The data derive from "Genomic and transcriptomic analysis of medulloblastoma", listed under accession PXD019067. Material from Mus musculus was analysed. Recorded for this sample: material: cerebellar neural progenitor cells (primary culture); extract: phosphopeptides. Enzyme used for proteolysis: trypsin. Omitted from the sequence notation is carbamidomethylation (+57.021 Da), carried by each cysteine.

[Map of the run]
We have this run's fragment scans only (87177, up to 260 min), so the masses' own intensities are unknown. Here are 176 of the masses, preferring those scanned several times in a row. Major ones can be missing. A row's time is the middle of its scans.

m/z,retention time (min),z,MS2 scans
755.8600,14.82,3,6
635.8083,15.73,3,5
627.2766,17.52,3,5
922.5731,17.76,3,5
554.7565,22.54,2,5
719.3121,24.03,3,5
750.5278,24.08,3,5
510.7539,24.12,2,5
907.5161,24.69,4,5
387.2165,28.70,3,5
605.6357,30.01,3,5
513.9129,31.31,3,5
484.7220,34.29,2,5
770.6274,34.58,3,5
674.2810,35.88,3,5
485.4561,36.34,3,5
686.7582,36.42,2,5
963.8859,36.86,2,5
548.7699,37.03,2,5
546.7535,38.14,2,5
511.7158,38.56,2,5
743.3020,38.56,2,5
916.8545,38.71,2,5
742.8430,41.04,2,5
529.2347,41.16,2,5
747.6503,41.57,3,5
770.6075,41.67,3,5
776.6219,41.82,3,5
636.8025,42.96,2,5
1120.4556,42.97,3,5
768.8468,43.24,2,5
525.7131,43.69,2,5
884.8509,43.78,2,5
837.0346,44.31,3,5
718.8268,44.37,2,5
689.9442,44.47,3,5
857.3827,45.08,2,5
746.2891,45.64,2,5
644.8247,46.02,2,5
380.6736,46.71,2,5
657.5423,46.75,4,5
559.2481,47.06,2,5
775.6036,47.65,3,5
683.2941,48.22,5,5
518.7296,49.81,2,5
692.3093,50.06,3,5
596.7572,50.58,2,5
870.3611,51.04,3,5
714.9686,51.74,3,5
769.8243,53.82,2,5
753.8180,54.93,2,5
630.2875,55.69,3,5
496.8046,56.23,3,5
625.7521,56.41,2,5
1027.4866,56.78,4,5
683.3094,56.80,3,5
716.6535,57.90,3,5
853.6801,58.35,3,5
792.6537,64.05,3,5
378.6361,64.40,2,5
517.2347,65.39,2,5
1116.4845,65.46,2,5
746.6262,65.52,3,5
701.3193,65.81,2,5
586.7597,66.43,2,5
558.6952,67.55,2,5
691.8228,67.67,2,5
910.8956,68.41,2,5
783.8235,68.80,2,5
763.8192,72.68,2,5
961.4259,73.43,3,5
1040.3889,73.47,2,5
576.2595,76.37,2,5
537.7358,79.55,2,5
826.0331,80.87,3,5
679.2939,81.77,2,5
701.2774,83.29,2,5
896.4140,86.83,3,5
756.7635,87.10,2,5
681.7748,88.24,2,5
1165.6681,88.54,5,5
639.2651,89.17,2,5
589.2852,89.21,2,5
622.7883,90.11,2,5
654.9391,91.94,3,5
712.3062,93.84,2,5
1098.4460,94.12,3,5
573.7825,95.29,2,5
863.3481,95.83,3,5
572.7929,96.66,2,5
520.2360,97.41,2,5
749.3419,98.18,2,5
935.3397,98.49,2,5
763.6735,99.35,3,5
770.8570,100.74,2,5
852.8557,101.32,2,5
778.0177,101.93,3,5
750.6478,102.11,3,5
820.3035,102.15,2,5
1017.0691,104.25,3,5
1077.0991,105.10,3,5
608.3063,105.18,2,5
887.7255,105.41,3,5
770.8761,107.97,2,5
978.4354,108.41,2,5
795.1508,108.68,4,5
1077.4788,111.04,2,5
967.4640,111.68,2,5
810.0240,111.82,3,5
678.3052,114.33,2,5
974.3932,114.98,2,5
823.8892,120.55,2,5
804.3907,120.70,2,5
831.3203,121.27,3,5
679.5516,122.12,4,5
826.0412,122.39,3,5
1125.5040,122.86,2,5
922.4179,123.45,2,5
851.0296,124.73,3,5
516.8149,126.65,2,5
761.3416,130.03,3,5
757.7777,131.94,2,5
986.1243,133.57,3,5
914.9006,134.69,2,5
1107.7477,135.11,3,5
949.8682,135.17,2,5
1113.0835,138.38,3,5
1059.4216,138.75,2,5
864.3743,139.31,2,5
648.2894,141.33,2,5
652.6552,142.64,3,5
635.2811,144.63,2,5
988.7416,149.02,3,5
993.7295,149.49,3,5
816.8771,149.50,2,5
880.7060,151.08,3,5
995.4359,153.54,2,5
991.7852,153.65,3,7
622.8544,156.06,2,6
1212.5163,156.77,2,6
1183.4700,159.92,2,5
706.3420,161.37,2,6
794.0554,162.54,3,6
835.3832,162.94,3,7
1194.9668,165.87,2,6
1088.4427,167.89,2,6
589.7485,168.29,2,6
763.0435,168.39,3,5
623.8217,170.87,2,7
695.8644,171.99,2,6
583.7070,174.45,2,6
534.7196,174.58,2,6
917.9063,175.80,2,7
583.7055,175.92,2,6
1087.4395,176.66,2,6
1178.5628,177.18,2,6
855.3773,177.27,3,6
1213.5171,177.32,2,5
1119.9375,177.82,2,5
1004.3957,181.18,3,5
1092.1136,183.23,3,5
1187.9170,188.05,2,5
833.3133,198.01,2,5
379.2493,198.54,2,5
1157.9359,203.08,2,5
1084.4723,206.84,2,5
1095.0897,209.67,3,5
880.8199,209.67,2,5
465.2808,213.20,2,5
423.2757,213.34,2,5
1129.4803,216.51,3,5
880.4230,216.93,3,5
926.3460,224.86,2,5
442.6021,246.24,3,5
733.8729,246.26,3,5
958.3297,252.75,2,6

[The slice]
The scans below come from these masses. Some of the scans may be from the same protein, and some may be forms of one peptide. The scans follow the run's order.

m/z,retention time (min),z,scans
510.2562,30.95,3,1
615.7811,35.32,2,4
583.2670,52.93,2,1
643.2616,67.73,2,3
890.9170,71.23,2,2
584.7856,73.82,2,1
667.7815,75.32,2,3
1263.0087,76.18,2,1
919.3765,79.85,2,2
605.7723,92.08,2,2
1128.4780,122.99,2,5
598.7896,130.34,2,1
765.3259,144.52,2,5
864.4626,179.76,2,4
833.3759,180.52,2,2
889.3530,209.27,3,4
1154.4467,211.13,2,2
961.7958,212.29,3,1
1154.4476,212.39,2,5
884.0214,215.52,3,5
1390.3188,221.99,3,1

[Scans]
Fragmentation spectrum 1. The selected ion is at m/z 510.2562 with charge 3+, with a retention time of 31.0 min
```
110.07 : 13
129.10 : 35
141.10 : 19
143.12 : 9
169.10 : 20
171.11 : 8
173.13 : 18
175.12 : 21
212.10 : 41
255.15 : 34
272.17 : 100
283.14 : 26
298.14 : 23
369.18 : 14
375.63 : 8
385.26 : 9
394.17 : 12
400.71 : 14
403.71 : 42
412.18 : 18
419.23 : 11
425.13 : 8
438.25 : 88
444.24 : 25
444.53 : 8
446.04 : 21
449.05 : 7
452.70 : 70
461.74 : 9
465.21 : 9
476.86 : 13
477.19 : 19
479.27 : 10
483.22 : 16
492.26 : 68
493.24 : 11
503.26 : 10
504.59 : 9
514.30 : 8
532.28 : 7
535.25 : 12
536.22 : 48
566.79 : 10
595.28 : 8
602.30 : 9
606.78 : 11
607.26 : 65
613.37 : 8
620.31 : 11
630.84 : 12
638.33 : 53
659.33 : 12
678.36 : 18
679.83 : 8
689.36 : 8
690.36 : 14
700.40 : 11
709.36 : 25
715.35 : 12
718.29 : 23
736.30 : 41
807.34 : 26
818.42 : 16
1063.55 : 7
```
First choice: VAKS(ph)PEHSVEPIR
P(correct): 80%
Also possible: VAKS(ph)PEHSVEIPR (confidence 15%)
These differ by one swap of neighbours.
Protein: Kinase D-interacting substrate of 220 kDa (Kidins220, E9Q9B7), if the peptide is right
Peak assignments for the leading candidate:
175.12 y_1
385.26 y_3
514.30 y_4
613.37 y_5
700.40 y_6
419.23 y_7^2
1063.55 y_9
532.28 y_9^2
679.83 y_11^2
715.35 y_12^2
171.11 b_2
566.79 y_10-H3PO4^2
607.26 y_10-NH3^2
630.84 y_11-H3PO4^2
141.10 b_3-H2O^2
818.42 b_8-H3PO4
143.12 a_2
110.07 immonium H

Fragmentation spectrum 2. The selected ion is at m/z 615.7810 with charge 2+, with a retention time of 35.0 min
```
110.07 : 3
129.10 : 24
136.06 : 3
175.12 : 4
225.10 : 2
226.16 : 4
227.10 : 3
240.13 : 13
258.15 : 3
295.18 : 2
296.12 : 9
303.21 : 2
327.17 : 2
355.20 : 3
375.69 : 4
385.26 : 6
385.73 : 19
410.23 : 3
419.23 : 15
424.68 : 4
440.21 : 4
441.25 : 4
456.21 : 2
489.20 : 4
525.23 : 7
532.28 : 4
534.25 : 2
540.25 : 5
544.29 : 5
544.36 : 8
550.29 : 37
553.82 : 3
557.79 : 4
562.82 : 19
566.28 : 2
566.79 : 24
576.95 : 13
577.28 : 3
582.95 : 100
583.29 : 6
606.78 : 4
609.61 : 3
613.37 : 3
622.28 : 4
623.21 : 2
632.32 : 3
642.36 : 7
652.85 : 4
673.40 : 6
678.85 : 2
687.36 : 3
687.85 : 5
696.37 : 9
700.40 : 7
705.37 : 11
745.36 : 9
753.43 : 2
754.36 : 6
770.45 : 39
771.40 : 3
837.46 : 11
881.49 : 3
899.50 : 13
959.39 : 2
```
First choice: S(ph)PEHSVEPIR
P(correct): 99%
Protein: Kinase D-interacting substrate of 220 kDa (Kidins220, E9Q9B7)
Peak assignments:
175.12 y_1
385.26 y_3
613.37 y_5
700.40 y_6
837.46 y_7
419.23 y_7^2
532.28 y_9^2
410.23 y_7-H2O^2
296.12 b_3-H3PO4
566.79 precursor-H3PO4^2
606.78 precursor-H2O^2
110.07 immonium H

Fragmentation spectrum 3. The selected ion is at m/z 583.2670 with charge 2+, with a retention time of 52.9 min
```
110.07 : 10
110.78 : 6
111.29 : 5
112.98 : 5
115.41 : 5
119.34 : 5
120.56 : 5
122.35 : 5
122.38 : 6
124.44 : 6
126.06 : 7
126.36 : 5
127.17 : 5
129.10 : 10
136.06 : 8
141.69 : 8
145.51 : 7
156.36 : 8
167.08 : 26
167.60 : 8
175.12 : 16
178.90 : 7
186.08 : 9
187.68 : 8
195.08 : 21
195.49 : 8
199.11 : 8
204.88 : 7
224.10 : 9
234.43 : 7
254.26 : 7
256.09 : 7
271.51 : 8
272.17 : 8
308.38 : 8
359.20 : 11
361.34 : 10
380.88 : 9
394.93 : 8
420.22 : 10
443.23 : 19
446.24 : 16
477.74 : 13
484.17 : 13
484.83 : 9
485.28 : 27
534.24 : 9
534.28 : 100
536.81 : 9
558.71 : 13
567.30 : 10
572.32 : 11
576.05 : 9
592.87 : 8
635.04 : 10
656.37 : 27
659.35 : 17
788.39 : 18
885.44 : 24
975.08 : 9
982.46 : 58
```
First choice: LDNS(ph)PISSPR
P(correct): 99%
Protein: Zinc finger, C3H1-type containing (Zfc3h1, B2RT41)
Peak assignments:
175.12 y_1
272.17 y_2
359.20 y_3
446.24 y_4
656.37 y_6
420.22 y_8-H3PO4^2
477.74 y_9-H3PO4^2
534.28 precursor-H3PO4^2

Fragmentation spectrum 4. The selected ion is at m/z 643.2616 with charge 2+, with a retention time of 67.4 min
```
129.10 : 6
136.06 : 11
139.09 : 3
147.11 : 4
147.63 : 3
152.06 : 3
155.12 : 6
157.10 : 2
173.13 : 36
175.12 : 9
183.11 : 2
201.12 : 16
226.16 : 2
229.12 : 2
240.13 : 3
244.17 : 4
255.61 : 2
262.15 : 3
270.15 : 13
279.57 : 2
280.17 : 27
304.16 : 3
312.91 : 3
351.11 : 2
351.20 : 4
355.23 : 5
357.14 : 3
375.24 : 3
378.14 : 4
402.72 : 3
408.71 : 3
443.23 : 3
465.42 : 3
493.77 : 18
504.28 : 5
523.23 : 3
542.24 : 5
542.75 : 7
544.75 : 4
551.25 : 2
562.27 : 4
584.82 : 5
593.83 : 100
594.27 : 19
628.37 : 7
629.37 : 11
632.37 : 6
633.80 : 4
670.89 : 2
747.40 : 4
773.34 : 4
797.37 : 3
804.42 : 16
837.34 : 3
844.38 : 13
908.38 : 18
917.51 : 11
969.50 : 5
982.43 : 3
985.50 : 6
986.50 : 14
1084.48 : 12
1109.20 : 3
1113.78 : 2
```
First choice: S(ph)PLAQM(ox)EEER
P(correct): 90%
Protein: Septin-7 (Septin7, O55131)
Peak assignments:
175.12 y_1
304.16 y_2
837.34 y_6
908.38 y_7
378.14 b_3
773.34 y_6-CH4SO
844.38 y_7-CH4SO
551.25 y_9-NH3^2
280.17 b_3-H3PO4
351.20 b_4-H3PO4
594.27 precursor-H3PO4^2

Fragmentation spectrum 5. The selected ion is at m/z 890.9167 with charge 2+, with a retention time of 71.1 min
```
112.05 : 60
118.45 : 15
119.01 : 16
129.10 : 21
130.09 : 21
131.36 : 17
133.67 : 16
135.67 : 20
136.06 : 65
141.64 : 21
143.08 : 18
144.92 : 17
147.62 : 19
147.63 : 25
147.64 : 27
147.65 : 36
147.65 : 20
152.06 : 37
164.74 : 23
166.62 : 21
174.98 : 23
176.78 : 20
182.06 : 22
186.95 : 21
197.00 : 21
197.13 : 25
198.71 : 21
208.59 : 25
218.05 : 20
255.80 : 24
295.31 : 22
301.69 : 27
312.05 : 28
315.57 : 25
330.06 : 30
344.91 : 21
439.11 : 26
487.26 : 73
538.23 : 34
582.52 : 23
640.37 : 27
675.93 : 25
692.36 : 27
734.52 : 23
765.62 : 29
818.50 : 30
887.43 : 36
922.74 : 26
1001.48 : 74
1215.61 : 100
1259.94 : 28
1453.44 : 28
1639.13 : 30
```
First choice: T(ph)PSTVTLNNNTAPTNR
P(correct): 75%
Also possible: TPS(ph)TVTLNNNTAPTNR (confidence 10%); none of these (confidence 15%)
The doubt is over which residue is modified.
Protein: Kinase D-interacting substrate of 220 kDa (Kidins220, E9Q9B7)
Peak assignments for the leading candidate:
487.26 y_4
887.43 y_8
1001.48 y_9
1215.61 y_11

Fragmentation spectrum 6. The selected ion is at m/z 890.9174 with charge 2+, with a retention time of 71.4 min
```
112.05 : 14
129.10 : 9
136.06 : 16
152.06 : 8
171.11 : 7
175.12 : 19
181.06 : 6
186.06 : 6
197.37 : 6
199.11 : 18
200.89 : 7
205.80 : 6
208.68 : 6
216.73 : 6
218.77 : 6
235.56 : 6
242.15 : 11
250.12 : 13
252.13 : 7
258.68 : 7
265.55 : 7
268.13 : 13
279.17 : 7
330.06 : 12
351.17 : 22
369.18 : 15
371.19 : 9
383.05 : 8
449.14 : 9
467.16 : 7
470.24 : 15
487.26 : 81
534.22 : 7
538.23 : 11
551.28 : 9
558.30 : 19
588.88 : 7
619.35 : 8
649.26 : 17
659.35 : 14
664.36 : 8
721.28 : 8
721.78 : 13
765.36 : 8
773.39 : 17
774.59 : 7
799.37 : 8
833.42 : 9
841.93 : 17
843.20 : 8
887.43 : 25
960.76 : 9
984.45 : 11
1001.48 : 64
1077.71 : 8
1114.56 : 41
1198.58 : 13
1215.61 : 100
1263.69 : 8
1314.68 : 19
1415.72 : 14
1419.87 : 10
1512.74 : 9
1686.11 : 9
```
First choice: TPS(ph)TVTLNNNTAPTNR
P(correct): 90%
Also possible: T(ph)PSTVTLNNNTAPTNR (confidence 5%)
The doubt is over which residue is modified.
Protein: Kinase D-interacting substrate of 220 kDa (Kidins220, E9Q9B7)
Peak assignments for the leading candidate:
175.12 y_1
487.26 y_4
558.30 y_5
659.35 y_6
773.39 y_7
887.43 y_8
1001.48 y_9
1114.56 y_10
1215.61 y_11
1314.68 y_12
1415.72 y_13
199.11 b_2
467.16 b_4
470.24 y_4-NH3
984.45 y_9-NH3
1198.58 y_11-NH3
268.13 b_3-H3PO4
369.18 b_4-H3PO4
449.14 b_4-H2O
649.26 b_6-H2O
171.11 a_2
841.93 precursor-H3PO4^2
371.19 internal TAPT

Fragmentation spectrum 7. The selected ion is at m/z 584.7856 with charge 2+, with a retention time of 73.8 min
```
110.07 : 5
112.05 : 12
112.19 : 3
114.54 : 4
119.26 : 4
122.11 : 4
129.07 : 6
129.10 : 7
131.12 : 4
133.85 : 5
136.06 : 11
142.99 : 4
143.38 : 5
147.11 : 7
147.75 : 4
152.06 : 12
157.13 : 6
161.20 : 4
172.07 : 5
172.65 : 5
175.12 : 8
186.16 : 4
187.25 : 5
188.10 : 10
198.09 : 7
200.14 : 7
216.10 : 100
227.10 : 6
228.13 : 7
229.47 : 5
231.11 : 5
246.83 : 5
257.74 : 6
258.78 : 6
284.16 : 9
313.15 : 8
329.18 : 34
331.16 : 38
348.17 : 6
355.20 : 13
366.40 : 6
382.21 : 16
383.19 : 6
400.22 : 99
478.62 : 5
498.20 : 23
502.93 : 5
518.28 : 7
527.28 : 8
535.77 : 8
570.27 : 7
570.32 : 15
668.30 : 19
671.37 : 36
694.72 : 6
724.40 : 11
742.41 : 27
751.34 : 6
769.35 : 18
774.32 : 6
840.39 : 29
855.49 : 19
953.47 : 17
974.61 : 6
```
First choice: TNLATGLPSS(ph)K
P(correct): 70%
Also possible: TNLATGLPS(ph)SK (confidence 30%)
The doubt is over which residue is modified.
Protein: Transmembrane protein 230 (Tmem230, Q8CIB6)
Peak assignments for the leading candidate:
147.11 y_1
498.20 y_4
668.30 y_6
769.35 y_7
840.39 y_8
953.47 y_9
216.10 b_2
329.18 b_3
400.22 b_4
671.37 b_7
129.10 y_1-H2O
570.32 y_6-H3PO4
751.34 y_7-H2O
742.41 y_8-H3PO4
855.49 y_9-H3PO4
198.09 b_2-H2O
382.21 b_4-H2O
383.19 b_4-NH3
188.10 a_2
200.14 internal NL-CO
228.13 internal NL
355.20 internal GLPS

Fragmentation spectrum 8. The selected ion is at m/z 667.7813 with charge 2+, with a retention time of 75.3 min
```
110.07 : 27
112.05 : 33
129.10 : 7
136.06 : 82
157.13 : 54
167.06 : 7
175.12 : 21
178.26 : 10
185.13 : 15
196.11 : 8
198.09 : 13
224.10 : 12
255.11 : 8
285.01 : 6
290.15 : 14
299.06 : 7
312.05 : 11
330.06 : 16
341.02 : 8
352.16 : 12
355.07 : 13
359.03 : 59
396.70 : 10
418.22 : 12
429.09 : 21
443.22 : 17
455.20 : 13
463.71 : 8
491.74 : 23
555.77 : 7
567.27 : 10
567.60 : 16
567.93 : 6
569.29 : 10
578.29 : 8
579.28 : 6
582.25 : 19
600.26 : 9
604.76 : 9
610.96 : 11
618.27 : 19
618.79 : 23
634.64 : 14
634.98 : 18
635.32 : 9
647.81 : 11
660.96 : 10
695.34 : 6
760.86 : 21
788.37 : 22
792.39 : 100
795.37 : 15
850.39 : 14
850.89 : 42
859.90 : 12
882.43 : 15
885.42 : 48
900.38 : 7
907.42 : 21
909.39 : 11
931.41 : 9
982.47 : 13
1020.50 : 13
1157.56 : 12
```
First choice: GAGS(ph)PPPASDWGR
P(correct): 90%
Protein: F-box only protein 4 (Fbxo4, Q8CHQ0)
Peak assignments:
175.12 y_1
418.22 y_3
788.37 y_7
885.42 y_8
443.22 y_8^2
982.47 y_9
491.74 y_9^2
255.11 b_4-H3PO4
352.16 b_5-H3PO4
618.79 precursor-H3PO4^2

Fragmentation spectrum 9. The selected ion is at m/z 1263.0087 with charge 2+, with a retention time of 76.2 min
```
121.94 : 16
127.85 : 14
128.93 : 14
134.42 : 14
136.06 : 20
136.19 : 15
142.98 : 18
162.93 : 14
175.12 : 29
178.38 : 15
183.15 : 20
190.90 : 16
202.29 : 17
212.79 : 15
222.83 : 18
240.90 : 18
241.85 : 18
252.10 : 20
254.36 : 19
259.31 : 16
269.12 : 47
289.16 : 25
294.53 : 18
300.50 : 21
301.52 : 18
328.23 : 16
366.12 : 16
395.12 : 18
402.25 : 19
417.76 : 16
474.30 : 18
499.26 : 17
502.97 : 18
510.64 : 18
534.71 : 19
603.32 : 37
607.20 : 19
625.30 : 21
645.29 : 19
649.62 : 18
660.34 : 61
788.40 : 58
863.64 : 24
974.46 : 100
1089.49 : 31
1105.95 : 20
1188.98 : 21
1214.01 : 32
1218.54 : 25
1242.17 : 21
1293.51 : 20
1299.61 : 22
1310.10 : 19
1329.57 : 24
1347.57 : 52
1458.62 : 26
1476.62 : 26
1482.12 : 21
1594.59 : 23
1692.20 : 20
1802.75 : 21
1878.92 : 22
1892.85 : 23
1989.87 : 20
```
First choice: NGPLNES(ph)QEEEEDGEQGSNLNR
P(correct): 99%
Protein: Serine/threonine-protein kinase TAO3 (Taok3, Q8BYC6)
Peak assignments:
175.12 y_1
289.16 y_2
402.25 y_3
603.32 y_5
660.34 y_6
788.40 y_7
974.46 y_9
1089.49 y_10
1218.54 y_11
1347.57 y_12
1476.62 y_13
269.12 b_3
625.30 b_6
499.26 y_4-NH3
1329.57 y_12-H2O
1802.75 y_16-H3PO4
252.10 b_3-NH3
1214.01 precursor-H3PO4^2

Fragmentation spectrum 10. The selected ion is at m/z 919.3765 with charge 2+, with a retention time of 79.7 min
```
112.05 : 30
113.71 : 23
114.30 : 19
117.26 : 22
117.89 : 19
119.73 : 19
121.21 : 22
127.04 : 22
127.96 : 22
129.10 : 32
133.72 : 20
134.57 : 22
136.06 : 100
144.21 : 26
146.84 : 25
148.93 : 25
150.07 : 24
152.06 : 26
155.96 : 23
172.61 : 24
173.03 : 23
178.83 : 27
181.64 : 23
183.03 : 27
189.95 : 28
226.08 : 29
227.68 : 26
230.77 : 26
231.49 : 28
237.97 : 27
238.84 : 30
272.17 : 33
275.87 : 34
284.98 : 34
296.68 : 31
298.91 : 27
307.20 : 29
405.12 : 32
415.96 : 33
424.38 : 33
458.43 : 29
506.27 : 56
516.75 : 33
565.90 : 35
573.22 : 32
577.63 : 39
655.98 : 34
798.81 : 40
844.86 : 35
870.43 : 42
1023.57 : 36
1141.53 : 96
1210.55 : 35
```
First choice: ASENQS(ph)PSSSNYFSPR
P(correct): 90%
Protein: Zinc finger and BTB domain-containing protein 22 (Zbtb22, Q9Z0G7)
Peak assignments:
272.17 y_2
506.27 y_4
1141.53 y_10
1210.55 y_11-H3PO4

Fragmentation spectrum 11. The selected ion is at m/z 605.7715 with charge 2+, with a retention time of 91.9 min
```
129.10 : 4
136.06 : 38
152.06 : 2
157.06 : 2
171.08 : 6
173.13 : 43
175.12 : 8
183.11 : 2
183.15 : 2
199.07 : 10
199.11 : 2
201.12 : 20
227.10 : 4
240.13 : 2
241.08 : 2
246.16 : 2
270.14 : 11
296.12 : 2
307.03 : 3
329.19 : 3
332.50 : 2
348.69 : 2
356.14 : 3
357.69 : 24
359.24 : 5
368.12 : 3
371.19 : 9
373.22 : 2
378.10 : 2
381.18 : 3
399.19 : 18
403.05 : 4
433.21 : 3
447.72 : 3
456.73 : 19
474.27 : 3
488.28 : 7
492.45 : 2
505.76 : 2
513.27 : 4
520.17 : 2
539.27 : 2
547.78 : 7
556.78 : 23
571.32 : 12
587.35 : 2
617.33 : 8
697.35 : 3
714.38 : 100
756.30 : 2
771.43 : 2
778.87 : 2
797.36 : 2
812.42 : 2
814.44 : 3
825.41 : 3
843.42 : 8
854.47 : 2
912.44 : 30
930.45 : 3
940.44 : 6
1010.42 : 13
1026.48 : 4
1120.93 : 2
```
First choice: SLS(ph)EPEELAR
P(correct): 99%
Protein: Protein FAM53A (Fam53a, E9PV82)
Peak assignments:
175.12 y_1
246.16 y_2
359.24 y_3
488.28 y_4
617.33 y_5
714.38 y_6
357.69 y_6^2
843.42 y_7
1010.42 y_8
201.12 b_2
368.12 b_3
697.35 y_6-NH3
348.69 y_6-H2O^2
825.41 y_7-H2O
912.44 y_8-H3PO4
456.73 y_8-H3PO4^2
513.27 y_9-H3PO4^2
183.11 b_2-H2O
270.14 b_3-H3PO4
399.19 b_4-H3PO4
173.13 a_2
556.78 precursor-H3PO4^2
199.11 internal EP-CO
227.10 internal EP
356.14 internal EPE

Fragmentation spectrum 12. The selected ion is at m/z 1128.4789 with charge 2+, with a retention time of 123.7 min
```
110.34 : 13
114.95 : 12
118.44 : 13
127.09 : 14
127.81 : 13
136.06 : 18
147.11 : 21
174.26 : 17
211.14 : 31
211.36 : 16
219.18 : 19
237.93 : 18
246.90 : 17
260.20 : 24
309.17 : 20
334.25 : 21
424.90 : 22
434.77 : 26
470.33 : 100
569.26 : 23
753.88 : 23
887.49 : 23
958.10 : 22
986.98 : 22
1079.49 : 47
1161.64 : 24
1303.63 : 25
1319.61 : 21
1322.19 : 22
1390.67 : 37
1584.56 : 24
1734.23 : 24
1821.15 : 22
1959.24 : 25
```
First choice: LPS(ph)DEDESGTEESDNTPLLK
P(correct): 85%
Also possible: none of these (confidence 15%)
Protein: Kinase D-interacting substrate of 220 kDa (Kidins220, E9Q9B7)
Peak assignments:
147.11 y_1
260.20 y_2
470.33 y_4
887.49 y_8
1303.63 y_12
1390.67 y_13
211.14 b_2
1079.49 precursor-H3PO4^2

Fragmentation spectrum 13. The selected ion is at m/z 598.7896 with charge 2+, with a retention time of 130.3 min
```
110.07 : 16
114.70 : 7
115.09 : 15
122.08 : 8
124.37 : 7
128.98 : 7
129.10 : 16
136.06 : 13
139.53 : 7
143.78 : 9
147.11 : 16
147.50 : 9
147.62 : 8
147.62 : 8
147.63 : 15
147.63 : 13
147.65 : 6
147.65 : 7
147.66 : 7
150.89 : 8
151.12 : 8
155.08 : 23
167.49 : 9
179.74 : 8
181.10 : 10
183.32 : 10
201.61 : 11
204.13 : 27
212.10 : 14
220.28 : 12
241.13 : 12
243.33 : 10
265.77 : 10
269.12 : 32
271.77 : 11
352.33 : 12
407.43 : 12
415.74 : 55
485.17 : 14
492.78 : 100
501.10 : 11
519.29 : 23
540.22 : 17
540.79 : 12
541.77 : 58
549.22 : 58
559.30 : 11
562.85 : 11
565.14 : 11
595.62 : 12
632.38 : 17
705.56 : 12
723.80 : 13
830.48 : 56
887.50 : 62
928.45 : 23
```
First choice: GGPGPTLS(ph)FVGK
P(correct): 80%
Also possible: none of these (confidence 20%)
Protein: Telomerase RNA component interacting RNase (Trir, Q9D735), if the peptide is right
Peak assignments:
147.11 y_1
204.13 y_2
928.45 y_8
541.77 y_10^2
212.10 b_3
269.12 b_4
129.10 y_1-H2O
519.29 y_5-H3PO4
632.38 y_6-H3PO4
830.48 y_8-H3PO4
415.74 y_8-H3PO4^2
887.50 y_9-H3PO4
492.78 y_10-H3PO4^2
241.13 a_4
155.08 internal GP

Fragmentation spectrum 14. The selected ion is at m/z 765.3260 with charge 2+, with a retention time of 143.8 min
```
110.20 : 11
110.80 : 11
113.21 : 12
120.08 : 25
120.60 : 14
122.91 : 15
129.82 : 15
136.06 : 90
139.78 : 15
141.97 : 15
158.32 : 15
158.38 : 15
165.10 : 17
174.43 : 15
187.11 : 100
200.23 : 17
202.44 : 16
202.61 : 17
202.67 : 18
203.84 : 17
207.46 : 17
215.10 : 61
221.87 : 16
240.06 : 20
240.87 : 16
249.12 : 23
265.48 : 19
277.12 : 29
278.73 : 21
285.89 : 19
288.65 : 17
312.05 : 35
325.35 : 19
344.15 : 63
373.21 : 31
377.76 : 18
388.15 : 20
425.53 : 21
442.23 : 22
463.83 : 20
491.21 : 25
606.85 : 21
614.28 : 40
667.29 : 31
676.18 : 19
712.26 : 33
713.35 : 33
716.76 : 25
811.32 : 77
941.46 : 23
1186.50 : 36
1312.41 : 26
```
First choice: DVEFEVVGDS(ph)PEK
P(correct): 99%
Protein: SUMO-activating enzyme subunit 2 (Uba2, Q9Z1F9)
Peak assignments:
373.21 y_3
712.26 y_6
811.32 y_7
1186.50 y_10
215.10 b_2
344.15 b_3
491.21 b_4
442.23 y_4-H3PO4
614.28 y_6-H3PO4
713.35 y_7-H3PO4
941.46 y_9-H3PO4
187.11 a_2
249.12 internal EF-CO
277.12 internal EF
120.08 immonium F

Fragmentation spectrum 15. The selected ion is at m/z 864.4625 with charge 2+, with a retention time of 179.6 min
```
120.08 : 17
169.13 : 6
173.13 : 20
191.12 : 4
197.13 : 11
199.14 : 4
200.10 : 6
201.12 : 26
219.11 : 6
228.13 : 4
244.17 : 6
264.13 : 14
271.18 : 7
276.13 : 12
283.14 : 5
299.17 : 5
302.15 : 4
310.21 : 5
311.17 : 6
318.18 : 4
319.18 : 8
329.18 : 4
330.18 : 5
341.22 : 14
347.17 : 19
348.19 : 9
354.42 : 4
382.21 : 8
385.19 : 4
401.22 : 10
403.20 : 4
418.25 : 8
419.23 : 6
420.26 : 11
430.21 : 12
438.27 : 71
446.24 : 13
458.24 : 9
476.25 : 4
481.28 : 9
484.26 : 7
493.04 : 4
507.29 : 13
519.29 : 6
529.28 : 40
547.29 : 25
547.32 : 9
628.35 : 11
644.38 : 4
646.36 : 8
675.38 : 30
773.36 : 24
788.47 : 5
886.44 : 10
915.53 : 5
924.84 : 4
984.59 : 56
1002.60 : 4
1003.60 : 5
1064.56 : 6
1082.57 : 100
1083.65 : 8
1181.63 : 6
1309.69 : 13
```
First choice: TVFAGAVPVLPAS(ph)PPPK
P(correct): 99%
Protein: Epidermal growth factor receptor substrate 15-like 1 (Eps15l1, Q60902)
Peak assignments:
244.17 y_2
341.22 y_3
438.27 y_4
773.36 y_7
886.44 y_8
1082.57 y_10
1181.63 y_11
1309.69 y_13
201.12 b_2
348.19 b_3
419.23 b_4
476.25 b_5
547.29 b_6
646.36 b_7
420.26 y_4-H2O
507.29 y_5-H3PO4
675.38 y_7-H3PO4
788.47 y_8-H3PO4
484.26 y_9-H2O^2
984.59 y_10-H3PO4
1064.56 y_10-H2O
1083.65 y_11-H3PO4
330.18 b_3-H2O
401.22 b_4-H2O
458.24 b_5-H2O
529.28 b_6-H2O
628.35 b_7-H2O
173.13 a_2
519.29 a_6
169.13 internal VP-CO
191.12 internal FA-CO
197.13 internal VP
200.10 internal AGA
219.11 internal FA
228.13 internal GAV
276.13 internal FAG
299.17 internal AGAV
310.21 internal PVL
318.18 internal VFA
347.17 internal FAGA
120.08 immonium F

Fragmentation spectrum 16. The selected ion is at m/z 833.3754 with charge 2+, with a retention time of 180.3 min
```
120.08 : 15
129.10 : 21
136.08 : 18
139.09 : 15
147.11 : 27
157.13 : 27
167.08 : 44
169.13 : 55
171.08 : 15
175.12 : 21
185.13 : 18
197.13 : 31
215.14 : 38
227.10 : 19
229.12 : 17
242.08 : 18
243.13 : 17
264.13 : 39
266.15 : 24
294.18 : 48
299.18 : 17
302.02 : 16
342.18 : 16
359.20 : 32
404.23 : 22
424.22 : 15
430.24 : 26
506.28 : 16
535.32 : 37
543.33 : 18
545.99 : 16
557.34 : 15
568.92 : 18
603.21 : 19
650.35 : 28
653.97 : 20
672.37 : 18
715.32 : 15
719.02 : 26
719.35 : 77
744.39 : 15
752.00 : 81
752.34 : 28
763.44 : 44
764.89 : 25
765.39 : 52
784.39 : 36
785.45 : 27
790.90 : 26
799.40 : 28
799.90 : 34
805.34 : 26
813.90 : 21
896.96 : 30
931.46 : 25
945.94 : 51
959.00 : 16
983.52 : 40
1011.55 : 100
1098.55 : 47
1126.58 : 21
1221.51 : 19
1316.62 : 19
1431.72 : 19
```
First choice: LAS(ph)TDDGYIDLQFK
P(correct): 70%
Also possible: LAST(ph)DDGYIDLQFK (confidence 30%)
The doubt is over which residue is modified.
Protein: Transmembrane protein 230 (Tmem230, Q8CIB6)
Peak assignments for the leading candidate:
147.11 y_1
294.18 y_2
535.32 y_4
650.35 y_5
763.44 y_6
983.52 y_8
1098.55 y_9
185.13 b_2
129.10 y_1-H2O
404.23 y_3-H2O
805.34 b_8-H3PO4
157.13 a_2
784.39 precursor-H3PO4^2
120.08 immonium F
136.08 immonium Y

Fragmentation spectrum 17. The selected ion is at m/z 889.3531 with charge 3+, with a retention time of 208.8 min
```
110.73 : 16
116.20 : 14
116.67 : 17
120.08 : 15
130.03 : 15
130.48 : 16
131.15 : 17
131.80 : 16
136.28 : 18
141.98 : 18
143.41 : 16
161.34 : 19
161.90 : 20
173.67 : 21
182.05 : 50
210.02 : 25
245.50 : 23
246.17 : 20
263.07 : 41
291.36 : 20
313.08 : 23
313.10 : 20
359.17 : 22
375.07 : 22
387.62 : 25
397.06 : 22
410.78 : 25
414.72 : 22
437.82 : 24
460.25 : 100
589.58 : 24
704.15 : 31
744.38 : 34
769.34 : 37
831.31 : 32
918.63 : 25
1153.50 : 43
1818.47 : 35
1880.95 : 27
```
First choice: DM(ox)PGGFLFDGLS(ph)DDEDDFHPSTR
P(correct): 60%
Also possible: none of these (confidence 40%)
Protein: Ubiquitin-like protein 7 (Ubl7, Q91W67), if the peptide is right
Peak assignments:
460.25 y_4
744.38 y_6
263.07 b_2
1153.50 y_21-H3PO4^2
359.17 internal PGGF
120.08 immonium F

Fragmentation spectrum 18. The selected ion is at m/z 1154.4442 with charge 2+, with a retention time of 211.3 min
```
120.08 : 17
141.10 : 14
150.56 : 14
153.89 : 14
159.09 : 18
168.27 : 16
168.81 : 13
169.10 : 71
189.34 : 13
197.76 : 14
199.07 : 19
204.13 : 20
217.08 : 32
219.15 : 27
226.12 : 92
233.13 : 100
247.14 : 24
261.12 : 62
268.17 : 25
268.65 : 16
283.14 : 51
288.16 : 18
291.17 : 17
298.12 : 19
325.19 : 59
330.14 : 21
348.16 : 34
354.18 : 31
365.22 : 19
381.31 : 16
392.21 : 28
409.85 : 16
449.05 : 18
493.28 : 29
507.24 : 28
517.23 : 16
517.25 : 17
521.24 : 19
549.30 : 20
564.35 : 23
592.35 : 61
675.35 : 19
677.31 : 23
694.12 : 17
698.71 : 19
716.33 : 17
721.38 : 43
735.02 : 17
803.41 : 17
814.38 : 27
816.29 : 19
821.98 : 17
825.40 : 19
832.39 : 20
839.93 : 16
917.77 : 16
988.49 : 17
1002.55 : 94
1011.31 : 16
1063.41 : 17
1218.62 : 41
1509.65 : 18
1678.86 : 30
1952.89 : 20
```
First choice: FVEWLQNAEEESES(ph)EGEES
P(correct): 30%
Also possible: FVEWLQNAEEES(ph)ESEGEES (confidence 15%); FVEWLQNAEEESESEGEES(ph) (confidence 10%); none of these (confidence 45%)
The doubt is over which residue is modified.
Protein: eIF5-mimic protein 1 (Bzw2, Q91VK1), if the peptide is right
Peak assignments for the leading candidate:
247.14 b_2
675.35 b_5
803.41 b_6
988.49 b_8
217.08 y_2-H2O
219.15 a_2
120.08 immonium F
159.09 immonium W

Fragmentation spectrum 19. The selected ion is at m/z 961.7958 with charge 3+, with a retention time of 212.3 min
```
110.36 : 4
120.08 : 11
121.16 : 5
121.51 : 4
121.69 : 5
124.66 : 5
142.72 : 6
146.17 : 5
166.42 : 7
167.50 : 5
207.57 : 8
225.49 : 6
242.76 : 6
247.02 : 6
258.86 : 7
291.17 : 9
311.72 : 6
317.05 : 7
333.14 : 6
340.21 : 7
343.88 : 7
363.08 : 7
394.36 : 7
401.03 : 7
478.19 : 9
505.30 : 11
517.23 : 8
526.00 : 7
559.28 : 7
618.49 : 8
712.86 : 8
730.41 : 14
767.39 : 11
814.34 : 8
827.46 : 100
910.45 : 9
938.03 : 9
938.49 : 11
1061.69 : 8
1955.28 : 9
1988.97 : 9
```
First choice: TEAVS(ph)PTVSQLSAVFENSEPPGALTSGK
P(correct): 35%
Also possible: TEAVSPTVSQLSAVFENS(ph)EPPGALTSGK (confidence 5%); TEAVSPTVSQLS(ph)AVFENSEPPGALTSGK (confidence 5%); none of these (confidence 55%)
The doubt is over which residue is modified.
Protein: Neurabin-1 (Ppp1r9a, H3BJD6), if the peptide is right
Peak assignments for the leading candidate:
291.17 y_3
505.30 y_5
730.41 y_8
827.46 y_9
938.49 y_10-H2O
767.39 b_8-H3PO4
478.19 internal FENS
120.08 immonium F

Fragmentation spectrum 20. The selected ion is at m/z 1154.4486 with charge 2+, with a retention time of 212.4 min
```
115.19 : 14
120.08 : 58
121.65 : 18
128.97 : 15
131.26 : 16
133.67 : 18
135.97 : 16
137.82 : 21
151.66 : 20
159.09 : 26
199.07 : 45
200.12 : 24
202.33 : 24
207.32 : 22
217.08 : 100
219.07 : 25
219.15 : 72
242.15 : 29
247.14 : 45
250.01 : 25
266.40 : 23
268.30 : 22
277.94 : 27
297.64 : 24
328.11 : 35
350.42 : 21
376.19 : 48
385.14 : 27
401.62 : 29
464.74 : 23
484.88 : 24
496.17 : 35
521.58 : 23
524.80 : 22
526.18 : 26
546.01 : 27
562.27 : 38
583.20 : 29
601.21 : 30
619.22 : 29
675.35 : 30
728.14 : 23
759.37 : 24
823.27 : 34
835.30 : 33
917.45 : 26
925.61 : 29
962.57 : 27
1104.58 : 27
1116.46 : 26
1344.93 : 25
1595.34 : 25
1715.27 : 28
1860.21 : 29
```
First choice: FVEWLQNAEEESESEGEES(ph)
P(correct): 75%
Also possible: FVEWLQNAEEESES(ph)EGEES (confidence 15%); none of these (confidence 10%)
The doubt is over which residue is modified.
Protein: eIF5-mimic protein 1 (Bzw2, Q91VK1)
Peak assignments for the leading candidate:
247.14 b_2
376.19 b_3
562.27 b_4
675.35 b_5
917.45 b_7
217.08 y_2-H3PO4
619.22 y_6-H3PO4
835.30 y_8-H3PO4
219.15 a_2
120.08 immonium F
159.09 immonium W

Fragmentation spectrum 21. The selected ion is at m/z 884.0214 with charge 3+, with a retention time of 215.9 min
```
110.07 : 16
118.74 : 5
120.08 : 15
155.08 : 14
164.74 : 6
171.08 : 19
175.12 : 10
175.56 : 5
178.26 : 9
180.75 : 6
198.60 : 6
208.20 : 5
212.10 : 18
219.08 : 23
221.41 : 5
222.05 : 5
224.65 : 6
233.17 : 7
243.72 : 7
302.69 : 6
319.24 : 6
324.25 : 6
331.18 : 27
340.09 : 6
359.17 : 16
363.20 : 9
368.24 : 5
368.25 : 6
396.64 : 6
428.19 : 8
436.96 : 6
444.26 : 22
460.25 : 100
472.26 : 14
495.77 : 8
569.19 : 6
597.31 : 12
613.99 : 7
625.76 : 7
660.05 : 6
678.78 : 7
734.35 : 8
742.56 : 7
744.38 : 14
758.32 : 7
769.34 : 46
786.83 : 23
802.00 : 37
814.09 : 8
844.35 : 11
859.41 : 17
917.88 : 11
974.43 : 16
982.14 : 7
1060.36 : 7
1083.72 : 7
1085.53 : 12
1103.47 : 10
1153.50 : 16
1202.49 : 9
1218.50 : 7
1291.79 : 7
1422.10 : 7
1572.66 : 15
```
First choice: DMPGGFLFDGLS(ph)DDEDDFHPSTR
P(correct): 99%
Protein: Ubiquitin-like protein 7 (Ubl7, Q91W67)
Peak assignments:
175.12 y_1
363.20 y_3
460.25 y_4
597.31 y_5
744.38 y_6
859.41 y_7
974.43 y_8
1103.47 y_9
1218.50 y_10
1202.49 y_21^2
802.00 y_21^3
758.32 y_13-H3PO4^2
1572.66 y_14-H3PO4
786.83 y_14-H3PO4^2
844.35 y_15-H3PO4^2
917.88 y_16-H3PO4^2
1153.50 y_21-H3PO4^2
219.08 a_2
155.08 internal PG
212.10 internal PGG
359.17 internal PGGF
472.26 internal PGGFL
110.07 immonium H
120.08 immonium F

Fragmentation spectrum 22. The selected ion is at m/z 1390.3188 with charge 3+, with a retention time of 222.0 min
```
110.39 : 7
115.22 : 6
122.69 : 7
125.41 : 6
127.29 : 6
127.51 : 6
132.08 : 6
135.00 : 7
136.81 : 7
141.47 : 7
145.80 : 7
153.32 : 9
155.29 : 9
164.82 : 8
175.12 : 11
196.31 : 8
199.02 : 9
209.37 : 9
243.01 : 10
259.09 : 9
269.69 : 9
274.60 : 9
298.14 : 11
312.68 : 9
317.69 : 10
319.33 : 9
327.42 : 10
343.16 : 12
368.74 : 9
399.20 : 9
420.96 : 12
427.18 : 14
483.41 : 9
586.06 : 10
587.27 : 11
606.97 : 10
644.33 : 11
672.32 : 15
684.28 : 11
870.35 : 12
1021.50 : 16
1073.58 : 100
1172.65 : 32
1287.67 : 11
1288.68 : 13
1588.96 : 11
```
First choice: EVTGEGVPEDPQGGS(ph)PLAEVVPAEEEQADVPVCSAASLLR
P(correct): 60%
Also possible: none of these (confidence 40%)
Protein: Little elongation complex subunit 1 (Ice1, E9Q286), if the peptide is right
Peak assignments:
175.12 y_1
1073.58 y_10
1172.65 y_11
1287.67 y_12
1021.50 y_19^2
672.32 b_7
644.33 a_7
298.14 internal PAE
343.16 internal GEGV
427.18 internal PAEE
684.28 internal PAEEEQ
1288.68 y_12+i

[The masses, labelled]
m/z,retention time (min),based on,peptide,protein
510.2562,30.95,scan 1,VAKS(ph)PEHSVEPIR (uncertain),"Kidins220, if the peptide is right"
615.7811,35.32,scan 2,S(ph)PEHSVEPIR,Kidins220
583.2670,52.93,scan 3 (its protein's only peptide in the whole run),LDNS(ph)PISSPR,Zfc3h1 (rests on one peptide)
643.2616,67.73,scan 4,S(ph)PLAQM(ox)EEER,Septin7
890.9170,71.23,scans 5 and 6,TPS(ph)TVTLNNNTAPTNR (site uncertain),Kidins220
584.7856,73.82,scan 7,TNLATGLPSS(ph)K (site uncertain),Tmem230
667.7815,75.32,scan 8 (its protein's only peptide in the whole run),GAGS(ph)PPPASDWGR,Fbxo4 (rests on one peptide)
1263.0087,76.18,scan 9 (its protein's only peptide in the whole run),NGPLNES(ph)QEEEEDGEQGSNLNR,Taok3 (rests on one peptide)
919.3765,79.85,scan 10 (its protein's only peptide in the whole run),ASENQS(ph)PSSSNYFSPR,Zbtb22 (rests on one peptide)
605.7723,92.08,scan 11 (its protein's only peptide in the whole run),SLS(ph)EPEELAR,Fam53a (rests on one peptide)
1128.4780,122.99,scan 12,LPS(ph)DEDESGTEESDNTPLLK,Kidins220
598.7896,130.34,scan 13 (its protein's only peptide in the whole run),GGPGPTLS(ph)FVGK (uncertain),"Trir, if the peptide is right (rests on one peptide)"
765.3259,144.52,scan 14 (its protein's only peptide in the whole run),DVEFEVVGDS(ph)PEK,Uba2 (rests on one peptide)
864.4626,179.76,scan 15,TVFAGAVPVLPAS(ph)PPPK,Eps15l1
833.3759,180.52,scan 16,LAS(ph)TDDGYIDLQFK (site uncertain),Tmem230
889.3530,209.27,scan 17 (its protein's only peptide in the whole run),DM(ox)PGGFLFDGLS(ph)DDEDDFHPSTR (uncertain),"Ubl7, if the peptide is right (rests on one peptide)"
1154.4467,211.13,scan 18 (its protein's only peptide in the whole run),FVEWLQNAEEESES(ph)EGEES (only a guess),"Bzw2, if the peptide is right (rests on one peptide)"
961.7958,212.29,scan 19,TEAVS(ph)PTVSQLSAVFENSEPPGALTSGK (only a guess),"Ppp1r9a, if the peptide is right"
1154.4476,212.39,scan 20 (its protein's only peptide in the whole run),FVEWLQNAEEESESEGEES(ph) (site uncertain),Bzw2 (rests on one peptide)
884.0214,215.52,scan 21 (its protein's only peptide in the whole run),DMPGGFLFDGLS(ph)DDEDDFHPSTR,Ubl7 (rests on one peptide)
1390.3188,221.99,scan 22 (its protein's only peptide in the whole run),EVTGEGVPEDPQGGS(ph)PLAEVVPAEEEQADVPVCSAASLLR (uncertain),"Ice1, if the peptide is right (rests on one peptide)"

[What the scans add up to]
- Scans 2, 5, 6 and 12: 3 peptides of Kinase D-interacting substrate of 220 kDa (Kidins220, E9Q9B7). These scans cover residues 1542-1561, 1578-1587 and 1702-1717 of its 1793 residues. Scan 1 may belong here too.
- Scans 7 and 16: 2 peptides of Transmembrane protein 230 (Tmem230, Q8CIB6). These scans cover residues 6-16 and 22-35 of its 120 residues.